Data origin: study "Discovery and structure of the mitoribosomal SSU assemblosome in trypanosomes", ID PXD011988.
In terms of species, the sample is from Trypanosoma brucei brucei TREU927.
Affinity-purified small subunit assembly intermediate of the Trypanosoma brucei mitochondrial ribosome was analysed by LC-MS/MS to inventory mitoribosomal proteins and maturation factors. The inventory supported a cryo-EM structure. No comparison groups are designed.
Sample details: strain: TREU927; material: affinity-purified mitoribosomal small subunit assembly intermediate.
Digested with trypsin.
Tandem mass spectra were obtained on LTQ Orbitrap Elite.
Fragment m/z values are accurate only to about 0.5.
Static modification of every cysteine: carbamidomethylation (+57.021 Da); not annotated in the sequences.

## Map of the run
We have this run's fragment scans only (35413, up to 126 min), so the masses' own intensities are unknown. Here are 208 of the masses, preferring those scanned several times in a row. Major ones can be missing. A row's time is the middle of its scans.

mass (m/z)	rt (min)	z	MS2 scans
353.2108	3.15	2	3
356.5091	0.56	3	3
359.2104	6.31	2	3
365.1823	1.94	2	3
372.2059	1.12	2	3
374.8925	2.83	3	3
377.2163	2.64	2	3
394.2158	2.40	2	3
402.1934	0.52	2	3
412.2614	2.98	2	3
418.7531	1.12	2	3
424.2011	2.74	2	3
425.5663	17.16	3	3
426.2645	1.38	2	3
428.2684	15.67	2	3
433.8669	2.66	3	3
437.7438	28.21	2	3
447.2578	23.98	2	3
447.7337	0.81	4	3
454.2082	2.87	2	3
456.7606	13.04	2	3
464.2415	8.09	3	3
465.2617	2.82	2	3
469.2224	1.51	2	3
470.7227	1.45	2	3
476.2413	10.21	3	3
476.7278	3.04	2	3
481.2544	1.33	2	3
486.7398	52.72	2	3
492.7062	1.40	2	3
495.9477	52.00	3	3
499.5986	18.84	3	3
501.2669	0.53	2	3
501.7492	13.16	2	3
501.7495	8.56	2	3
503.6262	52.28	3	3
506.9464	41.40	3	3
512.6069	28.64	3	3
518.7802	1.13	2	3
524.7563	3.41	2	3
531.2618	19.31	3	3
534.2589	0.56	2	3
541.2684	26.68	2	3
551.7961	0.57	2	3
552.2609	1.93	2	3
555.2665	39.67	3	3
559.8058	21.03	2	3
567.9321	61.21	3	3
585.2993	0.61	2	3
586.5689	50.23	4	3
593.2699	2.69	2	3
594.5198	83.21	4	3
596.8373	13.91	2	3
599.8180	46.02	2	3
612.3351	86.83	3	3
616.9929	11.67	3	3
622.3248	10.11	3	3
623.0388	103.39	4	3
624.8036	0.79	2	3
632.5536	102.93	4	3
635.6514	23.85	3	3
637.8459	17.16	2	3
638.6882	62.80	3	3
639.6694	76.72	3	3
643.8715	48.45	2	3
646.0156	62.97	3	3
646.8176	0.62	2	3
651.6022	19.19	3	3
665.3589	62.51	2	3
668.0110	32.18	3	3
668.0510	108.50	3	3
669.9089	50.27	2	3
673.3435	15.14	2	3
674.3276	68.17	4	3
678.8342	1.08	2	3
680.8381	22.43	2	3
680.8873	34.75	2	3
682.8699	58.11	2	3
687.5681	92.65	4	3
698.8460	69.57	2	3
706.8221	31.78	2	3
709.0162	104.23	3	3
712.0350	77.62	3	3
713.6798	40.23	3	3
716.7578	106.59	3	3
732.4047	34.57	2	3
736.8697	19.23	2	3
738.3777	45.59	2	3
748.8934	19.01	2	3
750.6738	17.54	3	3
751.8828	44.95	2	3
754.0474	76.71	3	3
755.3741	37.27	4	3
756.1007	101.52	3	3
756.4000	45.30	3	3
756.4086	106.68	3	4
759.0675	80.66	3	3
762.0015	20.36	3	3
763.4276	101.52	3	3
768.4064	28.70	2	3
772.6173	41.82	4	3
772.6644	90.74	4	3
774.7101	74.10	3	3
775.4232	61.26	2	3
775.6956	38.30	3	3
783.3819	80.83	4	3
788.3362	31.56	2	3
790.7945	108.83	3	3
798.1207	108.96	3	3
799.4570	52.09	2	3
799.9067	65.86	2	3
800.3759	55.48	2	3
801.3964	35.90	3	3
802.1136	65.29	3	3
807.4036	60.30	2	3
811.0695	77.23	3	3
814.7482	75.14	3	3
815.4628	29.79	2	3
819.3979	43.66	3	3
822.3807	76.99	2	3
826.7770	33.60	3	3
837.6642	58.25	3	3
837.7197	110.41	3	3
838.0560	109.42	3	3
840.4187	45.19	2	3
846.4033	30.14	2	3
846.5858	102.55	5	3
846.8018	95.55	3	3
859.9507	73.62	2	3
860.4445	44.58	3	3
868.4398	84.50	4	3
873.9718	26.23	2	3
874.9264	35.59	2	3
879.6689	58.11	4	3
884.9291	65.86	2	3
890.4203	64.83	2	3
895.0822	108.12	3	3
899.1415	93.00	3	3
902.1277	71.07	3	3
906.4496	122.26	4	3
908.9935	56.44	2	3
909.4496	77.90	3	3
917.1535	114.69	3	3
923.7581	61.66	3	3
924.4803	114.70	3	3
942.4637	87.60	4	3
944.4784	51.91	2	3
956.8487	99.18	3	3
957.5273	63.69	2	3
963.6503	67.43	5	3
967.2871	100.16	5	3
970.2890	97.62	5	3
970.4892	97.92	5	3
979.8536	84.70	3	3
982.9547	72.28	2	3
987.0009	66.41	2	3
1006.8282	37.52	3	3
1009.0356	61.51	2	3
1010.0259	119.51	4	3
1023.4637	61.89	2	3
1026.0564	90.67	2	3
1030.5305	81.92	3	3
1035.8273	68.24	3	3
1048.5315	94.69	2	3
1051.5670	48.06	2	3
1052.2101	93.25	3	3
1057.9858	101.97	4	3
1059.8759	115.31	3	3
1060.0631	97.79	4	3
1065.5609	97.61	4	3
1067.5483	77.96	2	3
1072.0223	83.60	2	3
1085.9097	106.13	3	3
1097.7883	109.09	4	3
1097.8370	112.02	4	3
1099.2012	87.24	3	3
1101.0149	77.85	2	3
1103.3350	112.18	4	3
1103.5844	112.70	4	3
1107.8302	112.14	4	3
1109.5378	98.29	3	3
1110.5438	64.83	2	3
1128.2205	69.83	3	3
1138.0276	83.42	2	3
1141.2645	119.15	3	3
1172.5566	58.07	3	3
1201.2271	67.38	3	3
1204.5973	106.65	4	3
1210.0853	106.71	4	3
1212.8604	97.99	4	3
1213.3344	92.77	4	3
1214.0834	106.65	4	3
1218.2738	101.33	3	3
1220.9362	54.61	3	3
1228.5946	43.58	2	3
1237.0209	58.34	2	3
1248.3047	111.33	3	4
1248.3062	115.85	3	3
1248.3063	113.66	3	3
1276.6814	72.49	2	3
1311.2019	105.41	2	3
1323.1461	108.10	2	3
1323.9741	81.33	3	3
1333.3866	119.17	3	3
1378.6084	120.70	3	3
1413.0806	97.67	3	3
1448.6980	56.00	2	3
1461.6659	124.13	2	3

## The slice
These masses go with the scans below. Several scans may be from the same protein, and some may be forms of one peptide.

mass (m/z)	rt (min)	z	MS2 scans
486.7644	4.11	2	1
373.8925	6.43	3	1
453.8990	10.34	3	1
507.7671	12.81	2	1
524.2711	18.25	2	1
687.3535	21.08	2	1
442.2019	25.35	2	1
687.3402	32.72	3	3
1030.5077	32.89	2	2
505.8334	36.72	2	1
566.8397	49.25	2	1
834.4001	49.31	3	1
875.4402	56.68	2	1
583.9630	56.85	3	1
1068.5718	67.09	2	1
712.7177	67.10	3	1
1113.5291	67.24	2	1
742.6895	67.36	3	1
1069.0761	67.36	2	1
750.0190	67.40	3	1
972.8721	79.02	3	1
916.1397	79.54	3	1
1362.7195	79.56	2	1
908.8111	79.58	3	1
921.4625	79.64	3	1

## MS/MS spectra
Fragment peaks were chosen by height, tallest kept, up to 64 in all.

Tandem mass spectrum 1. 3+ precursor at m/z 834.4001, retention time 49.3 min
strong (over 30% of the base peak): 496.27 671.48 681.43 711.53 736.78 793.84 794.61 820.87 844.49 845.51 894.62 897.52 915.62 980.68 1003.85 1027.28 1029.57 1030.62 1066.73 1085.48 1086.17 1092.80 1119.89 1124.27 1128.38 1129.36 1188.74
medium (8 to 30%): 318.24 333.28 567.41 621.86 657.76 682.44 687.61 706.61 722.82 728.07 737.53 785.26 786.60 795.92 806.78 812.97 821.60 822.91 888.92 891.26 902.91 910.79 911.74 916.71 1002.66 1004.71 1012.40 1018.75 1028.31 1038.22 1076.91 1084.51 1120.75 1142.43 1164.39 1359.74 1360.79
Proposed peptide: VFAMGSQSDHISVLNAYNAYSAR
Est. probability: 99%
Protein: RNA helicase (Tb04.2H8.840, Q583X9)
Labelled peaks: b3 (318.24); y3 (333.28); y4 (496.27); y5 (567.41); y6 (681.43); y6 M+1 (682.44); b14-H2O²⁺ (728.07); b14²⁺ (736.78); b15²⁺ (793.84); y7 (844.49); y7 M+1 (845.51); y16²⁺ (891.26); y8 (915.62); y8 M+1 (916.71); b19²⁺ (1003.85); y19²⁺ (1027.28); y9 (1029.57); y9 M+1 (1030.62); b20²⁺ (1085.48); y20²⁺ (1092.80); y21²⁺ (1128.38); b22²⁺ (1164.39); b13 (1359.74); b13 M+1 (1360.79)

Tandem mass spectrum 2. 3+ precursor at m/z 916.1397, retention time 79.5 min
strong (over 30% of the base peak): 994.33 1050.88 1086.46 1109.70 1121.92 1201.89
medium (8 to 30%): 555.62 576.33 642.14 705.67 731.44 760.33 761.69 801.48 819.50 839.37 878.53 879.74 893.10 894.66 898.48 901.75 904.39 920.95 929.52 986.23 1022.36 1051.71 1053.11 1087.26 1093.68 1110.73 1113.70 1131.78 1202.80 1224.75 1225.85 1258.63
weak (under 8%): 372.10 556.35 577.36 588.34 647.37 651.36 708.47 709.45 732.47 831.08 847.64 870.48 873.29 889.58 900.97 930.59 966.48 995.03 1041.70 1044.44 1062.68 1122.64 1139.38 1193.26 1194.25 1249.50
Proposed peptide: ACLCAALFPNVAVLDPTPLLQQQGK and a sodium ion in place of a proton (+21.982 Da), position not fixed by the fragments
Est. probability: 40%
Also possible: something unlisted - 60%
Protein: RNA helicase (Tb04.2H8.840, Q583X9), if the peptide is right
Labelled peaks: y10²⁺ (555.62); b5 (576.33); y5 (588.34); b6 (647.37); b7 (760.33); b15²⁺ (819.50); y17²⁺ (920.95); y18²⁺ (994.33); y19-H2O²⁺ (1041.70); y19²⁺ (1050.88); y20²⁺ (1086.46); y10 (1109.70); y10 M+1 (1110.73); y21²⁺ (1121.92); y22²⁺ (1201.89); y23²⁺ (1258.63)

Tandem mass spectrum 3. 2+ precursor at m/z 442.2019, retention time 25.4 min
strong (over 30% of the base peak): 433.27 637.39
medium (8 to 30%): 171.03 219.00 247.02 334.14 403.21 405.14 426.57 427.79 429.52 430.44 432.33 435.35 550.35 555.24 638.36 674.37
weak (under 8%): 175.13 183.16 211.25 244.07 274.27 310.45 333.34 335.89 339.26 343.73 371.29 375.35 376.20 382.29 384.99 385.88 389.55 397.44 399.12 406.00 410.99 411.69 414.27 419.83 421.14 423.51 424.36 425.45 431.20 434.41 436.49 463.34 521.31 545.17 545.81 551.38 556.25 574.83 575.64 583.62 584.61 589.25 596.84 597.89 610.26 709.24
Proposed peptide: DMSFEVR
Est. probability: 99%
Protein: RNA helicase (Tb04.2H8.840, Q583X9)
Labelled peaks: y1 (175.13); a2 (219.00); b2 (247.02); y2 (274.27); b3 (334.14); y3 (403.21); parent-H2O²⁺ (433.27); y4 (550.35); y4 M+1 (551.38); b5 (610.26); y5 (637.39); y5 M+1 (638.36); b6 (709.24)

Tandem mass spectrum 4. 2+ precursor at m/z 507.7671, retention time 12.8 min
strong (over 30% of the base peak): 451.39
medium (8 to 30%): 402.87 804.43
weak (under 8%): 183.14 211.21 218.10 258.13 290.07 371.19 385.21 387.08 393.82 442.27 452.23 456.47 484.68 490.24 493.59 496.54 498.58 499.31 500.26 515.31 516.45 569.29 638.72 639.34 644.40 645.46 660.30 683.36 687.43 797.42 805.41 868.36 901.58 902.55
Proposed peptide: LPCEPTVAK
Est. probability: 95%
Protein: RNA helicase (Tb04.2H8.840, Q583X9)
Labelled peaks: a2 (183.14); y7-H2O²⁺ (393.82); y7²⁺ (402.87); y8²⁺ (451.39); y5 (515.31); y5 M+1 (516.45); y6 (644.40); y6 M+1 (645.46); b7 (797.42); y7 (804.43); y7 M+1 (805.41); y8 (901.58)

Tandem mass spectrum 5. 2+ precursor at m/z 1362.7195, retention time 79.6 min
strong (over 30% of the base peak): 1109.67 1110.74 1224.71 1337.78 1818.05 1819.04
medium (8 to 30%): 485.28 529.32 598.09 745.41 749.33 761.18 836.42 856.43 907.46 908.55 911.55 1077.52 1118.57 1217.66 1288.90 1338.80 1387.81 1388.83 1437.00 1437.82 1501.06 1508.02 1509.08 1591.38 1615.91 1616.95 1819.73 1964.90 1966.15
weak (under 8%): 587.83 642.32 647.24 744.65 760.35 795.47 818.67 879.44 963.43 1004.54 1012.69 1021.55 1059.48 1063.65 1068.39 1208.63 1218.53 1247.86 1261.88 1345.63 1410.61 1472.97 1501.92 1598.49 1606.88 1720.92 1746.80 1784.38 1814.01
Proposed peptide: ACLCAALFPNVAVLDPTPLLQQQGK
Est. probability: 99%
Protein: RNA helicase (Tb04.2H8.840, Q583X9)
Labelled peaks: b6 (647.24); b7 (760.35); a8 (879.44); b8 (907.46); b8 M+1 (908.55); y8 (911.55); b9 (1004.54); y9 (1012.69); y10 (1109.67); y10 M+1 (1110.74); b10 (1118.57); b11 (1217.66); b11 M+1 (1218.53); y11 (1224.71); y12 (1337.78); y12 M+1 (1338.80); b13 (1387.81); b13 M+1 (1388.83); y13 (1437.00); y13 M+1 (1437.82); y14 (1508.02); y14 M+1 (1509.08); y15 (1606.88); b15 (1615.91); b15 M+1 (1616.95); y16 (1720.92); b17 (1814.01); y17 (1818.05); y17 M+1 (1819.04)

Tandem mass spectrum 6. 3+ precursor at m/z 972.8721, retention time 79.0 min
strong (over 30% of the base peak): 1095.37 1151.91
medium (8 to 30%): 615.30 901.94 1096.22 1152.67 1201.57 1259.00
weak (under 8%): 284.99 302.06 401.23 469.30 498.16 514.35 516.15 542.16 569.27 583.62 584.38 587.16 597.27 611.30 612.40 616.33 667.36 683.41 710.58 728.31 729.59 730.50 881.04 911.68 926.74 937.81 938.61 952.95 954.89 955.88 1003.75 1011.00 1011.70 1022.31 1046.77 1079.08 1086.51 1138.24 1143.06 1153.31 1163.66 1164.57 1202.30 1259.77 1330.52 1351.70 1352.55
Proposed peptide: DVWDVLPAFQEAEIHRVPLTQVLLK
Est. probability: 90%
Protein: RNA helicase (Tb04.2H8.840, Q583X9)
Labelled peaks: b3 (401.23); b4-H2O (498.16); b4 (516.15); b5 (615.30); b5 M+1 (616.33); b6 (728.31); y19³⁺ (730.50); y23³⁺ (901.94); y16²⁺ (937.81); y18²⁺ (1046.77); y19²⁺ (1095.37); y20²⁺ (1151.91); y21²⁺ (1201.57); y22²⁺ (1259.00); y23²⁺ (1351.70)

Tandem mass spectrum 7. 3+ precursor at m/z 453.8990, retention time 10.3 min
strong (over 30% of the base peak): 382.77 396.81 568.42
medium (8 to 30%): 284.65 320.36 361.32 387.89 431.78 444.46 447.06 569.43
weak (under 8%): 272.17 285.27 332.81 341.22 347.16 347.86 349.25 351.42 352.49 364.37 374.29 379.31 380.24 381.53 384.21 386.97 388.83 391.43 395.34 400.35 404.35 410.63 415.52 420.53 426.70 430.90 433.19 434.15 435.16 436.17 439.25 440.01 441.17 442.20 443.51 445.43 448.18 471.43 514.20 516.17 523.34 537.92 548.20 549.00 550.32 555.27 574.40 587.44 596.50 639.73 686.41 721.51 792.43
Proposed peptide: QRECFAPAPVGK
Est. probability: 98%
Protein: RNA helicase (Tb04.2H8.840, Q583X9)
Labelled peaks: y6²⁺ (284.65); y7²⁺ (320.36); b5²⁺ (361.32); b6-H2O²⁺ (387.89); b6²⁺ (396.81); y4 (400.35); y5 (471.43); y6 (568.42); y6 M+1 (569.43); b4 (574.40); b5 (721.51); b6 (792.43)

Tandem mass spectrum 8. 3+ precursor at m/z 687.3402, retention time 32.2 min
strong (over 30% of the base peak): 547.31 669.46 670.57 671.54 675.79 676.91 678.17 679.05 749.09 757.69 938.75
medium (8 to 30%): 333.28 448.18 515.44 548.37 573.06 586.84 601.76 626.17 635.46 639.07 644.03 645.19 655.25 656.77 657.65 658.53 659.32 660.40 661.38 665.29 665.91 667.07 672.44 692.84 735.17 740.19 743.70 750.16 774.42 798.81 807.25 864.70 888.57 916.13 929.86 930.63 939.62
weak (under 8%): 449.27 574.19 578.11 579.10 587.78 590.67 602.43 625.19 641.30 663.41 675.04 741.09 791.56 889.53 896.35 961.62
Proposed peptide: SPPNDKEQYLNNLVDTGR
Est. probability: 99%
Protein: RNA helicase (Tb04.2H8.840, Q583X9)
Labelled peaks: y3 (333.28); y4 (448.18); y4 M+1 (449.27); y5 (547.31); y5 M+1 (548.37); b10²⁺ (586.84); b11²⁺ (644.03); y6 (660.40); y6 M+1 (661.38); b13²⁺ (757.69); y7 (774.42); b14²⁺ (807.25); b15²⁺ (864.70); y8 (888.57); y8 M+1 (889.53); b8 (896.35); y16²⁺ (938.75)

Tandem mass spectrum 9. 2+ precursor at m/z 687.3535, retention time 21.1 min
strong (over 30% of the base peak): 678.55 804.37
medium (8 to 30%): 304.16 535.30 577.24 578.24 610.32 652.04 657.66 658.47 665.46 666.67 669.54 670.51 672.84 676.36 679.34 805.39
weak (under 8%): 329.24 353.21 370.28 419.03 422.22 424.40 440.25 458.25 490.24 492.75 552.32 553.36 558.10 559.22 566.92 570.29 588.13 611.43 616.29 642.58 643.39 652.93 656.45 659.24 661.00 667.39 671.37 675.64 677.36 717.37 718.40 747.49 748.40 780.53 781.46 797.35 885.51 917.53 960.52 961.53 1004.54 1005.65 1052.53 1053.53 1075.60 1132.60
Proposed peptide: QLQSLGAVSADER
Est. probability: 99%
Protein: RNA helicase (Tb04.2H8.840, Q583X9)
Labelled peaks: y2 (304.16); b3-NH3 (353.21); b3 (370.28); b4-NH3 (440.25); y4 (490.24); b5-H2O (552.32); b5-NH3 (553.36); y5-H2O (559.22); b5 (570.29); y5 (577.24); y5 M+1 (578.24); b6-NH3 (610.32); b6-NH3 M+1 (611.43); y6 (676.36); y6 M+1 (677.36); parent-H2O²⁺ (678.55); y7 (747.49); y7 M+1 (748.40); b8-NH3 (780.53); b8-NH3 M+1 (781.46); y8 (804.37); y8 M+1 (805.39); y9 (917.53); y10 (1004.54); y10 M+1 (1005.65); b11-H2O (1052.53); y11 (1132.60)

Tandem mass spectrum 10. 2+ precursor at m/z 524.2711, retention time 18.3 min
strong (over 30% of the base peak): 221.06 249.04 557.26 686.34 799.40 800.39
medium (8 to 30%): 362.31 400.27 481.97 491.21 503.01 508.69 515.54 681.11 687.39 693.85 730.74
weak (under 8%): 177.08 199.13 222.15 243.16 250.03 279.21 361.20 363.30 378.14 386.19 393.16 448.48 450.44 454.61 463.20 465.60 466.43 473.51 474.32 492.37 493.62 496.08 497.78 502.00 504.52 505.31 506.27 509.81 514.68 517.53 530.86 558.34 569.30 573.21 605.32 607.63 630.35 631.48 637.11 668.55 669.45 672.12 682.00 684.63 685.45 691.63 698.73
Proposed peptide: TFIEPPSEK
Est. probability: 85%
Also possible: something unlisted - 15%
Protein: RNA helicase (Tb04.2H8.840, Q583X9)
Labelled peaks: a2 (221.06); b2 (249.04); b3 (362.31); y7²⁺ (400.27); b4 (491.21); b4 M+1 (492.37); parent-H2O²⁺ (515.54); y5 (557.26); y5 M+1 (558.34); b6 (685.45); y6 (686.34); y6 M+1 (687.39); y7 (799.40); y7 M+1 (800.39)

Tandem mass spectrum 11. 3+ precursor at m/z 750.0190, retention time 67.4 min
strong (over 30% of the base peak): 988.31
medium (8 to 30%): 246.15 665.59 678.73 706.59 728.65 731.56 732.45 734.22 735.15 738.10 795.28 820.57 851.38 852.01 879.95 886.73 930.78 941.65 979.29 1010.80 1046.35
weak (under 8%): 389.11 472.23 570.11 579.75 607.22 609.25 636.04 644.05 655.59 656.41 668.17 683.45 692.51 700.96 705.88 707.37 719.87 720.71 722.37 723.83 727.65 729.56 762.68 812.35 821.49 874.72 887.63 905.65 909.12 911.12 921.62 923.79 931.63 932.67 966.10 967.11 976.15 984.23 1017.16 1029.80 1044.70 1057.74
Proposed peptide: CLDSALTMAATGDVNPFLSSR and a sodium ion in place of a proton (+21.982 Da), position not fixed by the fragments
Est. probability: 90%
Protein: RNA helicase (Tb04.2H8.840, Q583X9)
Labelled peaks: a2 (246.15); b3 (389.11); y5 (609.25); b13²⁺ (665.59); y13²⁺ (678.73); y15²⁺ (795.28); y7 or b16²⁺ (820.57); y16²⁺ (851.38); y17²⁺ (886.73); y18²⁺ (930.78); b18-H2O²⁺ (941.65); y19²⁺ (988.31); y20²⁺ (1044.70)

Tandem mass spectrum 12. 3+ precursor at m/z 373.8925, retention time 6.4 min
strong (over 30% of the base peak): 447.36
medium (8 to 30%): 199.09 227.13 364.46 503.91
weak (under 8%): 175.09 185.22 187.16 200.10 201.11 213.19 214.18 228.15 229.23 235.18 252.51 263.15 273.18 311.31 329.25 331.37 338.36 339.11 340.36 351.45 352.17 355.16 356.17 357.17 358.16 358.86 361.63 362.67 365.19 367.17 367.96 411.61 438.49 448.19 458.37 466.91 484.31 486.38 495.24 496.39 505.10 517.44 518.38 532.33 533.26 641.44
Proposed peptide: LLALGHDRPK
Est. probability: 50%
Also possible: something unlisted - 50%
Protein: RNA helicase (Tb04.2H8.840, Q583X9), if the peptide is right
Labelled peaks: a2 (199.09); b2 (227.13); y6²⁺ (355.16); y8²⁺ (447.36); y9²⁺ (503.91)

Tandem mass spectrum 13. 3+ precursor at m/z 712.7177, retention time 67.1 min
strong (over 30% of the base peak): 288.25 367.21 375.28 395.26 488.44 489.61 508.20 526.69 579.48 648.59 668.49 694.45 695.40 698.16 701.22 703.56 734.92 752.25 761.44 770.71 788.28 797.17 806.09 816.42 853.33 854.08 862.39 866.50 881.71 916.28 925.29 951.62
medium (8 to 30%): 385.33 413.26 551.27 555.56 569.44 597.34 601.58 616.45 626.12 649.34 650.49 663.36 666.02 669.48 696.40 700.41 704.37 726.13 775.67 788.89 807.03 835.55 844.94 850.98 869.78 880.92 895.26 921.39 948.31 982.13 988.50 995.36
Proposed peptide: ELGILAAPMSTTYATQLSLR
Est. probability: 99%
Protein: RNA helicase (Tb04.2H8.840, Q583X9)
Labelled peaks: y2 (288.25); y3 (375.28); a4 (385.33); b4 (413.26); y4 (488.44); y4 M+1 (489.61); a6 (569.44); b6 (597.34); y5 (616.45); b7-H2O (650.49); b13-H2O²⁺ (666.02); b7 (668.49); b7 M+1 (669.48); y6-NH3 (700.41); y13²⁺ (734.92); y14²⁺ (770.71); y15²⁺ (806.09); y16²⁺ (862.39); b17²⁺ (881.71); b18²⁺ (925.29); y8 (951.62)

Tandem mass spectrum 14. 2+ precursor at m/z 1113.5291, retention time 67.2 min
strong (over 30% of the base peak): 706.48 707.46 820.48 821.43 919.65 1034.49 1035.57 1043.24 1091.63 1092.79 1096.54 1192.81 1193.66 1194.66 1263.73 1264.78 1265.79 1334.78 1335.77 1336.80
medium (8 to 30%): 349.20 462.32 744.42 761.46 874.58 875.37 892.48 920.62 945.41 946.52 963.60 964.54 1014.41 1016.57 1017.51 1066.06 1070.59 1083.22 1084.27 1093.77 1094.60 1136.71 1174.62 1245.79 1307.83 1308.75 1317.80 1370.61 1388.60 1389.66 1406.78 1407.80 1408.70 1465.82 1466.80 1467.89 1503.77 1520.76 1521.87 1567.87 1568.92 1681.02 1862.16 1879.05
Proposed peptide: CLDSALTMAATGDVNPFLSSR
Est. probability: 99%
Protein: RNA helicase (Tb04.2H8.840, Q583X9)
Labelled peaks: y3 (349.20); y4 (462.32); y6 (706.48); b7-NH3 (744.42); b7 (761.46); y7 (820.48); b8-H2O (874.58); b8 (892.48); y8 (919.65); y8 M+1 (920.62); b9-H2O (945.41); b9 (963.60); b10-H2O or y9-H2O (1016.57); b10 or y9 (1034.49); y10 (1091.63); b12-H2O (1174.62); y11 (1192.81); y12-H2O (1245.79); y12 (1263.73); y12 M+1 (1264.78); y13-NH3 (1317.80); y13 (1334.78); b14 (1406.78); y14 (1465.82); b15-NH3 (1503.77); b15 (1520.76)

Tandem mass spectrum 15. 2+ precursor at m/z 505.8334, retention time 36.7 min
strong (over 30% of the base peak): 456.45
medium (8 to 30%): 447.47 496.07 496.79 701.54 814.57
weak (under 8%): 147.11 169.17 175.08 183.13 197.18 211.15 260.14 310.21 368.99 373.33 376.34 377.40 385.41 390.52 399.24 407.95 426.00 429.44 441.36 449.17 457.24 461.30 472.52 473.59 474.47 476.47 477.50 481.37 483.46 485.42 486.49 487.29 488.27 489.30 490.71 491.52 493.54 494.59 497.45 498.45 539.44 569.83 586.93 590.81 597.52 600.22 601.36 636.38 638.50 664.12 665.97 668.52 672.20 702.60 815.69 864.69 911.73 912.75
Proposed peptide: VPLTQVLLK
Est. probability: 99%
Protein: RNA helicase (Tb04.2H8.840, Q583X9)
Labelled peaks: a2 (169.17); b2 (197.18); y2 (260.14); b3 (310.21); y7²⁺ (407.95); y8-H2O²⁺ (447.47); y8²⁺ (456.45); parent-H2O²⁺ (496.79); y6 (701.54); y6 M+1 (702.60); y7 (814.57); y7 M+1 (815.69); y8 (911.73); y8 M+1 (912.75)

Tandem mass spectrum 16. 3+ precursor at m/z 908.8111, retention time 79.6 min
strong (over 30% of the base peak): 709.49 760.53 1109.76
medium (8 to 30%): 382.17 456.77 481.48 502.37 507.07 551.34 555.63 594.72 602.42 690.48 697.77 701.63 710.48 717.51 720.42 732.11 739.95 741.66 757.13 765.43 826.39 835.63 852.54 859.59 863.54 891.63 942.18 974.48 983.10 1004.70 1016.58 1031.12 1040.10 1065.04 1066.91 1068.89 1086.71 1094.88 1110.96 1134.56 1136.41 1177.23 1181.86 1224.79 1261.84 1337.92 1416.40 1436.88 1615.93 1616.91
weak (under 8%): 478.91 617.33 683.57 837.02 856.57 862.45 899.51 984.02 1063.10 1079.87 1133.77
The same neutral mass as scan 5, in a different charge state and at about the same time. Shared peaks include that scan's b7, b9, b15, y10, y11, y12 and y13.
Proposed peptide: ACLCAALFPNVAVLDPTPLLQQQGK
Est. probability: 90%
Protein: RNA helicase (Tb04.2H8.840, Q583X9)
Labelled peaks: y9²⁺ (507.07); y10²⁺ (555.63); y6-H2O (683.57); y6 (701.63); b7 (760.53); y18²⁺ (983.10); b9 (1004.70); y10 (1109.76); y22-H2O²⁺ (1181.86); y11 (1224.79); y12 (1337.92); y13 (1436.88); b15 (1615.93); b15 M+1 (1616.91)

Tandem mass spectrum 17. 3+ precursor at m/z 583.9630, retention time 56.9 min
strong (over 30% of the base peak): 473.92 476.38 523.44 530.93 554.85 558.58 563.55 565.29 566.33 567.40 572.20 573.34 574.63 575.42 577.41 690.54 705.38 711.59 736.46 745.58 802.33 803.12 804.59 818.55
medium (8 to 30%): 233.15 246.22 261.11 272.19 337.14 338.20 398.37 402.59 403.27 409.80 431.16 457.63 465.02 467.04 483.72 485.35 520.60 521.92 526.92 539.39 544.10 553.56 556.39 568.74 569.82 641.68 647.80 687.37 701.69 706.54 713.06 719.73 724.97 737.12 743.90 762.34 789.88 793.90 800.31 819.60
Proposed peptide: IFSPMEVQQLTDDVK
Est. probability: 99%
Protein: RNA helicase (Tb04.2H8.840, Q583X9)
Labelled peaks: y2 (246.22); y7²⁺ (409.80); b8²⁺ (467.04); y8²⁺ (473.92); y4 (476.38); b9-H2O²⁺ (521.92); y9²⁺ (523.44); b9²⁺ (530.93); y5 (577.41); y6 (690.54); b6 (705.38); b6 M+1 (706.54); y13²⁺ (745.58); b7 (804.59); y7 (818.55); y7 M+1 (819.60)

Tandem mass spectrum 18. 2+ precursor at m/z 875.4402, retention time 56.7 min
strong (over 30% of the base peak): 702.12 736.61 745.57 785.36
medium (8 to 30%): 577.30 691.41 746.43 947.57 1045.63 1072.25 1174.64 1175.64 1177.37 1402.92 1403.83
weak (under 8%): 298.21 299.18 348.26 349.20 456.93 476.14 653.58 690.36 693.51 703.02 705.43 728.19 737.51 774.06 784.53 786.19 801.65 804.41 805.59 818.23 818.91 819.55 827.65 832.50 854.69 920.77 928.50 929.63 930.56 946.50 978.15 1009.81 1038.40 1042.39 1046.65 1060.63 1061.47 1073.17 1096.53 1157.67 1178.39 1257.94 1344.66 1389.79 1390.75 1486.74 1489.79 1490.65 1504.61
Same neutral mass as scan 17, at another charge and at about the same time. The peaks in common include that scan's b6, b7, y4, y5, y6 and y13²⁺.
Proposed peptide: IFSPMEVQQLTDDVK
Est. probability: 99%
Protein: RNA helicase (Tb04.2H8.840, Q583X9)
Labelled peaks: b3 (348.26); y4 (476.14); y5 (577.30); y6 (690.36); y12²⁺ (702.12); b6 (705.43); y13-H2O²⁺ (736.61); y13²⁺ (745.57); b7 (804.41); b7 M+1 (805.59); y14²⁺ (818.91); y8-H2O (928.50); y8 (946.50); y9 (1045.63); y9 M+1 (1046.65); b9 (1060.63); y10-NH3 (1157.67); y10 (1174.64); b12 (1389.79); b12 M+1 (1390.75); b13-H2O (1486.74); y13 (1489.79); b13 (1504.61)

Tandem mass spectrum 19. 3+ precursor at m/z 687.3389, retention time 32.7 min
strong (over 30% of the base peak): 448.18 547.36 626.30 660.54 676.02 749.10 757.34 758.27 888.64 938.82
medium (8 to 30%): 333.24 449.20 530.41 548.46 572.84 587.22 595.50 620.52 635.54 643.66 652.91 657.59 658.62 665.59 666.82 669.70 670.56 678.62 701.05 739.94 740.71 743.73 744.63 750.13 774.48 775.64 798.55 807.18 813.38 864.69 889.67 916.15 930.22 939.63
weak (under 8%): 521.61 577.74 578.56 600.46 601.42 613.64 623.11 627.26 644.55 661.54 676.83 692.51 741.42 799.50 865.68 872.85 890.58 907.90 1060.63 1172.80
The same precursor as scan 8. The peaks in common include scan 8's b15²⁺, y3, y4, y5, y6, y7, y8 and y16²⁺.
Proposed peptide: SPPNDKEQYLNNLVDTGR
Est. probability: 99%
Protein: RNA helicase (Tb04.2H8.840, Q583X9)
Labelled peaks: y3 (333.24); y4 (448.18); y4 M+1 (449.20); b9²⁺ or y5-NH3 (530.41); y5 (547.36); y5 M+1 (548.46); b10²⁺ (587.22); y16³⁺ (626.30); y17³⁺ (658.62); y6 (660.54); y6 M+1 (661.54); b12²⁺ (701.05); b13²⁺ (757.34); y7 (774.48); b14²⁺ (807.18); b15²⁺ (864.69); y8 (888.64); y8 M+1 (889.67); y16²⁺ (938.82); b10 (1172.80)

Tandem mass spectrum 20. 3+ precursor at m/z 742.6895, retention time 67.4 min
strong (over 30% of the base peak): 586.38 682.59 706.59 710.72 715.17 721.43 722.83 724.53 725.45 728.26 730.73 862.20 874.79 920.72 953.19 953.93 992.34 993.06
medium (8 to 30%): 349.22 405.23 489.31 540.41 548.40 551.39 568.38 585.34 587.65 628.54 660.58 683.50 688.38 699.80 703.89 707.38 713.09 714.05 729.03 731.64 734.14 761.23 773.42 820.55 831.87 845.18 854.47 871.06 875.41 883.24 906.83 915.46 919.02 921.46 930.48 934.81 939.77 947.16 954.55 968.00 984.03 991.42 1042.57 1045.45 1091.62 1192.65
The same neutral mass as scan 14, in a different charge state and at about the same time. The peaks in common include that scan's y3, y6, y7 and y10.
Proposed peptide: CLDSALTMAATGDVNPFLSSR
Est. probability: 90%
Protein: RNA helicase (Tb04.2H8.840, Q583X9)
Labelled peaks: y3 (349.22); b11²⁺ (568.38); y6-H2O (688.38); b14²⁺ (703.89); y6 (706.59); b7 or b15²⁺ (761.23); y7 (820.55); b17²⁺ (883.24); b18-H2O²⁺ (930.48); b18²⁺ (939.77); y10 (1091.62); y11 or b12 (1192.65)

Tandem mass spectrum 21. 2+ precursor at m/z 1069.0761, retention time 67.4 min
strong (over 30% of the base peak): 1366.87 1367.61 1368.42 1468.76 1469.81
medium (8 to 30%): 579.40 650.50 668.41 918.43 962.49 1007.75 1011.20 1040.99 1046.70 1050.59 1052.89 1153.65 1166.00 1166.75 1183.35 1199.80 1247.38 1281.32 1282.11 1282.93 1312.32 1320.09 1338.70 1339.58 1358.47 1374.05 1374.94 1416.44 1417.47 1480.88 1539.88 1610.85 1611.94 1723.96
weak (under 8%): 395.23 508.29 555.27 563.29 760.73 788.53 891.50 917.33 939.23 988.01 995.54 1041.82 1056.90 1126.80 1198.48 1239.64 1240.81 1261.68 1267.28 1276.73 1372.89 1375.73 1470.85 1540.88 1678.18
Proposed peptide: ELGILAAPMSTTYATQLSLR selected as M+1
Est. probability: 90%
Protein: RNA helicase (Tb04.2H8.840, Q583X9)
Labelled peaks: b4-H2O (395.23); b5-H2O (508.29); b6-H2O (579.40); b7-H2O (650.50); b7 (668.41); y7 (788.53); y10 (1153.65); y13 (1468.76); y13 M+1 (1469.81); y14 (1539.88); y14 M+1 (1540.88); y15 (1610.85); y15 M+1 (1611.94); y16 (1723.96)

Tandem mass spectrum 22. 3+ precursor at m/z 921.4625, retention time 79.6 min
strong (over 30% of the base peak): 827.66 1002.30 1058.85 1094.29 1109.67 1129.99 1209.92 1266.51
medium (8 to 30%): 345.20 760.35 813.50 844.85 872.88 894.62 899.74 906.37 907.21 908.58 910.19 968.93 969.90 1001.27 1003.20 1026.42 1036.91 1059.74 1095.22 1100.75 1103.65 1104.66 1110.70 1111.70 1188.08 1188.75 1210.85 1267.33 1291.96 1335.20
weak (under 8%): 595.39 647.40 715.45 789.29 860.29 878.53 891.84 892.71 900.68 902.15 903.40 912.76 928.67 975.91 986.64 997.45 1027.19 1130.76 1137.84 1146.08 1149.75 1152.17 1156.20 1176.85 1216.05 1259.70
Proposed peptide: ACLCAALFPNVAVLDPTPLLQQQGK plus a potassium ion in place of a proton (+37.956 Da), site not determined
Est. probability: 40%
Also possible: something unlisted - 60%
Protein: RNA helicase (Tb04.2H8.840, Q583X9), if the peptide is right
Labelled peaks: b3 (345.20); b6 (647.40); b7 (760.35); b15²⁺ (827.66); y17²⁺ (928.67); y18²⁺ (1002.30); y19²⁺ (1058.85); y20²⁺ (1094.29); y10 (1109.67); y10 M+1 (1110.70); y21²⁺ (1129.99); b21²⁺ (1152.17); y22²⁺ (1209.92); b22²⁺ (1216.05); y23²⁺ (1266.51)

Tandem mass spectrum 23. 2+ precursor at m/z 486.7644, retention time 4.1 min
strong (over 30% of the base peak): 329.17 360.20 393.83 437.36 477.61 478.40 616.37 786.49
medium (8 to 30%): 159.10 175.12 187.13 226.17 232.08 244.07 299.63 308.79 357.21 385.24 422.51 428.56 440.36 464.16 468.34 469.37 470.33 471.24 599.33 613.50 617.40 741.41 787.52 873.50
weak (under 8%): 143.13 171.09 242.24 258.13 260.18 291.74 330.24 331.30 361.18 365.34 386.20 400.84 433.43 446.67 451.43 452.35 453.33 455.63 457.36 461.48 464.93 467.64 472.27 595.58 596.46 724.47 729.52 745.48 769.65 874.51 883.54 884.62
Proposed peptide: VSGLQQQGR
Est. probability: 99%
Protein: RNA helicase (Tb04.2H8.840, Q583X9)
Labelled peaks: a2 (159.10); y1 (175.12); b2 (187.13); b3-H2O (226.17); y2 (232.08); b3 (244.07); y5²⁺ (308.79); b4 (357.21); y3 (360.20); y3 M+1 (361.18); y6²⁺ (365.34); y7²⁺ (393.83); y8²⁺ (437.36); b5-NH3 (468.34); parent-H2O²⁺ (477.61); b6-NH3 (596.46); y5-NH3 (599.33); b6 (613.50); y5 (616.37); y5 M+1 (617.40); b7-NH3 (724.47); y6 (729.52); b7 (741.41); y7 (786.49); y7 M+1 (787.52); y8 (873.50); y8 M+1 (874.51)

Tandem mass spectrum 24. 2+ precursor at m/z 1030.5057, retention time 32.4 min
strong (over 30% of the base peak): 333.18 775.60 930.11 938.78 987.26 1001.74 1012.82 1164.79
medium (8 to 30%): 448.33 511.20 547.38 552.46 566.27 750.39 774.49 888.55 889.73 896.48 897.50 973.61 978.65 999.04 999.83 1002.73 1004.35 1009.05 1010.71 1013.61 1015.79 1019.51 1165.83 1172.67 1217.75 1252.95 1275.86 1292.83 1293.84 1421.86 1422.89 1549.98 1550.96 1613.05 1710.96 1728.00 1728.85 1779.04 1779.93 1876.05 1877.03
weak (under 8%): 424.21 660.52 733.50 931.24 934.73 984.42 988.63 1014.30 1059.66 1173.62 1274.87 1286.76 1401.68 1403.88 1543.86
Same neutral mass as scan 8, in a different charge state and at about the same time. The peaks in common include scan 8's b8, y3, y4, y5, y6, y7, y8 and y16²⁺.
Proposed peptide: SPPNDKEQYLNNLVDTGR
Est. probability: 99%
Protein: RNA helicase (Tb04.2H8.840, Q583X9)
Labelled peaks: y3 (333.18); y4 (448.33); b5 (511.20); y5 (547.38); y6 (660.52); b7-H2O (750.39); y7 (774.49); y13²⁺ (775.60); y8 (888.55); y8 M+1 (889.73); b8 (896.48); b8 M+1 (897.50); b17-H2O²⁺ (934.73); y16²⁺ (938.78); y17²⁺ (987.26); y9 (1001.74); y9 M+1 (1002.73); b9 (1059.66); y10 (1164.79); y10 M+1 (1165.83); b10 (1172.67); b10 M+1 (1173.62); y11-H2O (1274.87); y11-NH3 (1275.86); b11 (1286.76); y11 (1292.83); y11 M+1 (1293.84); y12-H2O (1403.88); y12 (1421.86); y12 M+1 (1422.89); y13 (1549.98); y13 M+1 (1550.96); b14 (1613.05); b15-NH3 (1710.96); b15 (1728.00); b15 M+1 (1728.85); y15 (1779.04); y15 M+1 (1779.93); y16 (1876.05); y16 M+1 (1877.03)

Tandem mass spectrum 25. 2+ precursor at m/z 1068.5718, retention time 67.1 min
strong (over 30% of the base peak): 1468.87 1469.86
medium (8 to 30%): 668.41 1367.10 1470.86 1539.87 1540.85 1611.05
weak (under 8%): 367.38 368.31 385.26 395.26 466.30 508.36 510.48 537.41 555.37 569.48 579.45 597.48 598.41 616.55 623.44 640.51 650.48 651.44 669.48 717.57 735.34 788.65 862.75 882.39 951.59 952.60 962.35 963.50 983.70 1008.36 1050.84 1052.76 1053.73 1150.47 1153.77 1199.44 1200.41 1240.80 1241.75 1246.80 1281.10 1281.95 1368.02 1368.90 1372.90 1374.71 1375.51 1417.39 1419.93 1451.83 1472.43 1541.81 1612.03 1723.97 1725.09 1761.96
The same neutral mass as scan 13, at another charge and at about the same time. Recurring here: scan 13's b6, b7, y5, y8 and y16²⁺.
Proposed peptide: ELGILAAPMSTTYATQLSLR
Est. probability: 99%
Protein: RNA helicase (Tb04.2H8.840, Q583X9)
Labelled peaks: a4 (385.26); b4-H2O (395.26); b5-H2O (508.36); a6 (569.48); b6-H2O (579.45); b6 (597.48); y5 (616.55); a7 (640.51); b7-H2O (650.48); b7-H2O M+1 (651.44); b7 (668.41); b7 M+1 (669.48); y6 (717.57); y7 (788.65); y16²⁺ (862.75); y8 (951.59); y8 M+1 (952.60); b10 (983.70); y9 (1052.76); y9 M+1 (1053.73); y10 (1153.77); y11 (1240.80); y11 M+1 (1241.75); b14 (1419.93); y13-NH3 (1451.83); y13 (1468.87); y13 M+1 (1469.86); y14 (1539.87); y14 M+1 (1540.85); y15 (1611.05); y15 M+1 (1612.03); y16 (1723.97); y16 M+1 (1725.09); b17 (1761.96)

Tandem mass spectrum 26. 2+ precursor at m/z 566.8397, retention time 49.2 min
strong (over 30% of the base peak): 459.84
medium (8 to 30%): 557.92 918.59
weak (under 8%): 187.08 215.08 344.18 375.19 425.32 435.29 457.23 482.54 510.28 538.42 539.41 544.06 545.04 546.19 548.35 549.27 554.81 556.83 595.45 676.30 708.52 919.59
Proposed peptide: LTPLGLYLSR
Est. probability: 99%
Protein: RNA helicase (Tb04.2H8.840, Q583X9)
Labelled peaks: a2 (187.08); b2 (215.08); y8²⁺ (459.84); y9²⁺ (510.28); y4 (538.42); parent-H2O²⁺ (557.92); b6 (595.45); y6 (708.52); y8 (918.59); y8 M+1 (919.59)

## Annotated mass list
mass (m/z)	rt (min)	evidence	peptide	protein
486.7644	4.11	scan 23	VSGLQQQGR	Tb04.2H8.840
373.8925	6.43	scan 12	LLALGHDRPK (uncertain)	Tb04.2H8.840, if the peptide is right
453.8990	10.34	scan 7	QRECFAPAPVGK	Tb04.2H8.840
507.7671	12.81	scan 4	LPCEPTVAK	Tb04.2H8.840
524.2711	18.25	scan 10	TFIEPPSEK	Tb04.2H8.840
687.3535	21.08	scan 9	QLQSLGAVSADER	Tb04.2H8.840
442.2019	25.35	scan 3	DMSFEVR	Tb04.2H8.840
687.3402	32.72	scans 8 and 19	SPPNDKEQYLNNLVDTGR	Tb04.2H8.840
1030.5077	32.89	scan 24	SPPNDKEQYLNNLVDTGR	Tb04.2H8.840
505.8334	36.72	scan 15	VPLTQVLLK	Tb04.2H8.840
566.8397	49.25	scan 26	LTPLGLYLSR	Tb04.2H8.840
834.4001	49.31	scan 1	VFAMGSQSDHISVLNAYNAYSAR	Tb04.2H8.840
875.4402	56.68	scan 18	IFSPMEVQQLTDDVK	Tb04.2H8.840
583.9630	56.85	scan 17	IFSPMEVQQLTDDVK	Tb04.2H8.840
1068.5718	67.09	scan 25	ELGILAAPMSTTYATQLSLR	Tb04.2H8.840
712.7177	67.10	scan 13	ELGILAAPMSTTYATQLSLR	Tb04.2H8.840
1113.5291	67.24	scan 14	CLDSALTMAATGDVNPFLSSR	Tb04.2H8.840
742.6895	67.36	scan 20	CLDSALTMAATGDVNPFLSSR	Tb04.2H8.840
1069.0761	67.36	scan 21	ELGILAAPMSTTYATQLSLR selected as M+1	Tb04.2H8.840
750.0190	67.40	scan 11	CLDSALTMAATGDVNPFLSSR and a sodium ion in place of a proton (+21.982 Da), position not fixed by the fragments	Tb04.2H8.840
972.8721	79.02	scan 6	DVWDVLPAFQEAEIHRVPLTQVLLK	Tb04.2H8.840
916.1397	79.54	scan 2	ACLCAALFPNVAVLDPTPLLQQQGK with a sodium ion in place of a proton (+21.982 Da); the site is not settled (only a guess)	Tb04.2H8.840, if the peptide is right
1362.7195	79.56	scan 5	ACLCAALFPNVAVLDPTPLLQQQGK	Tb04.2H8.840
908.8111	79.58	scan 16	ACLCAALFPNVAVLDPTPLLQQQGK	Tb04.2H8.840
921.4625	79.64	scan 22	ACLCAALFPNVAVLDPTPLLQQQGK + a potassium ion in place of a proton (+37.956 Da) (site open) (only a guess)	Tb04.2H8.840, if the peptide is right

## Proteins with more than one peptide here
- Scans 1, 3, 4, 5, 6, 7, 8, 9, 10, 11, 13, 14, 15, 16, 17, 18, 19, 20, 21, 23, 24, 25 and 26: 15 peptides of RNA helicase (Tb04.2H8.840, Q583X9). These scans cover residues 866-877, 914-942, 971-995, 1010-1018, 1026-1057, 1067-1094, 1099-1121, 1202-1226 and 1386-1418 of its 1440 residues. Scans 2, 12 and 22 may belong here too.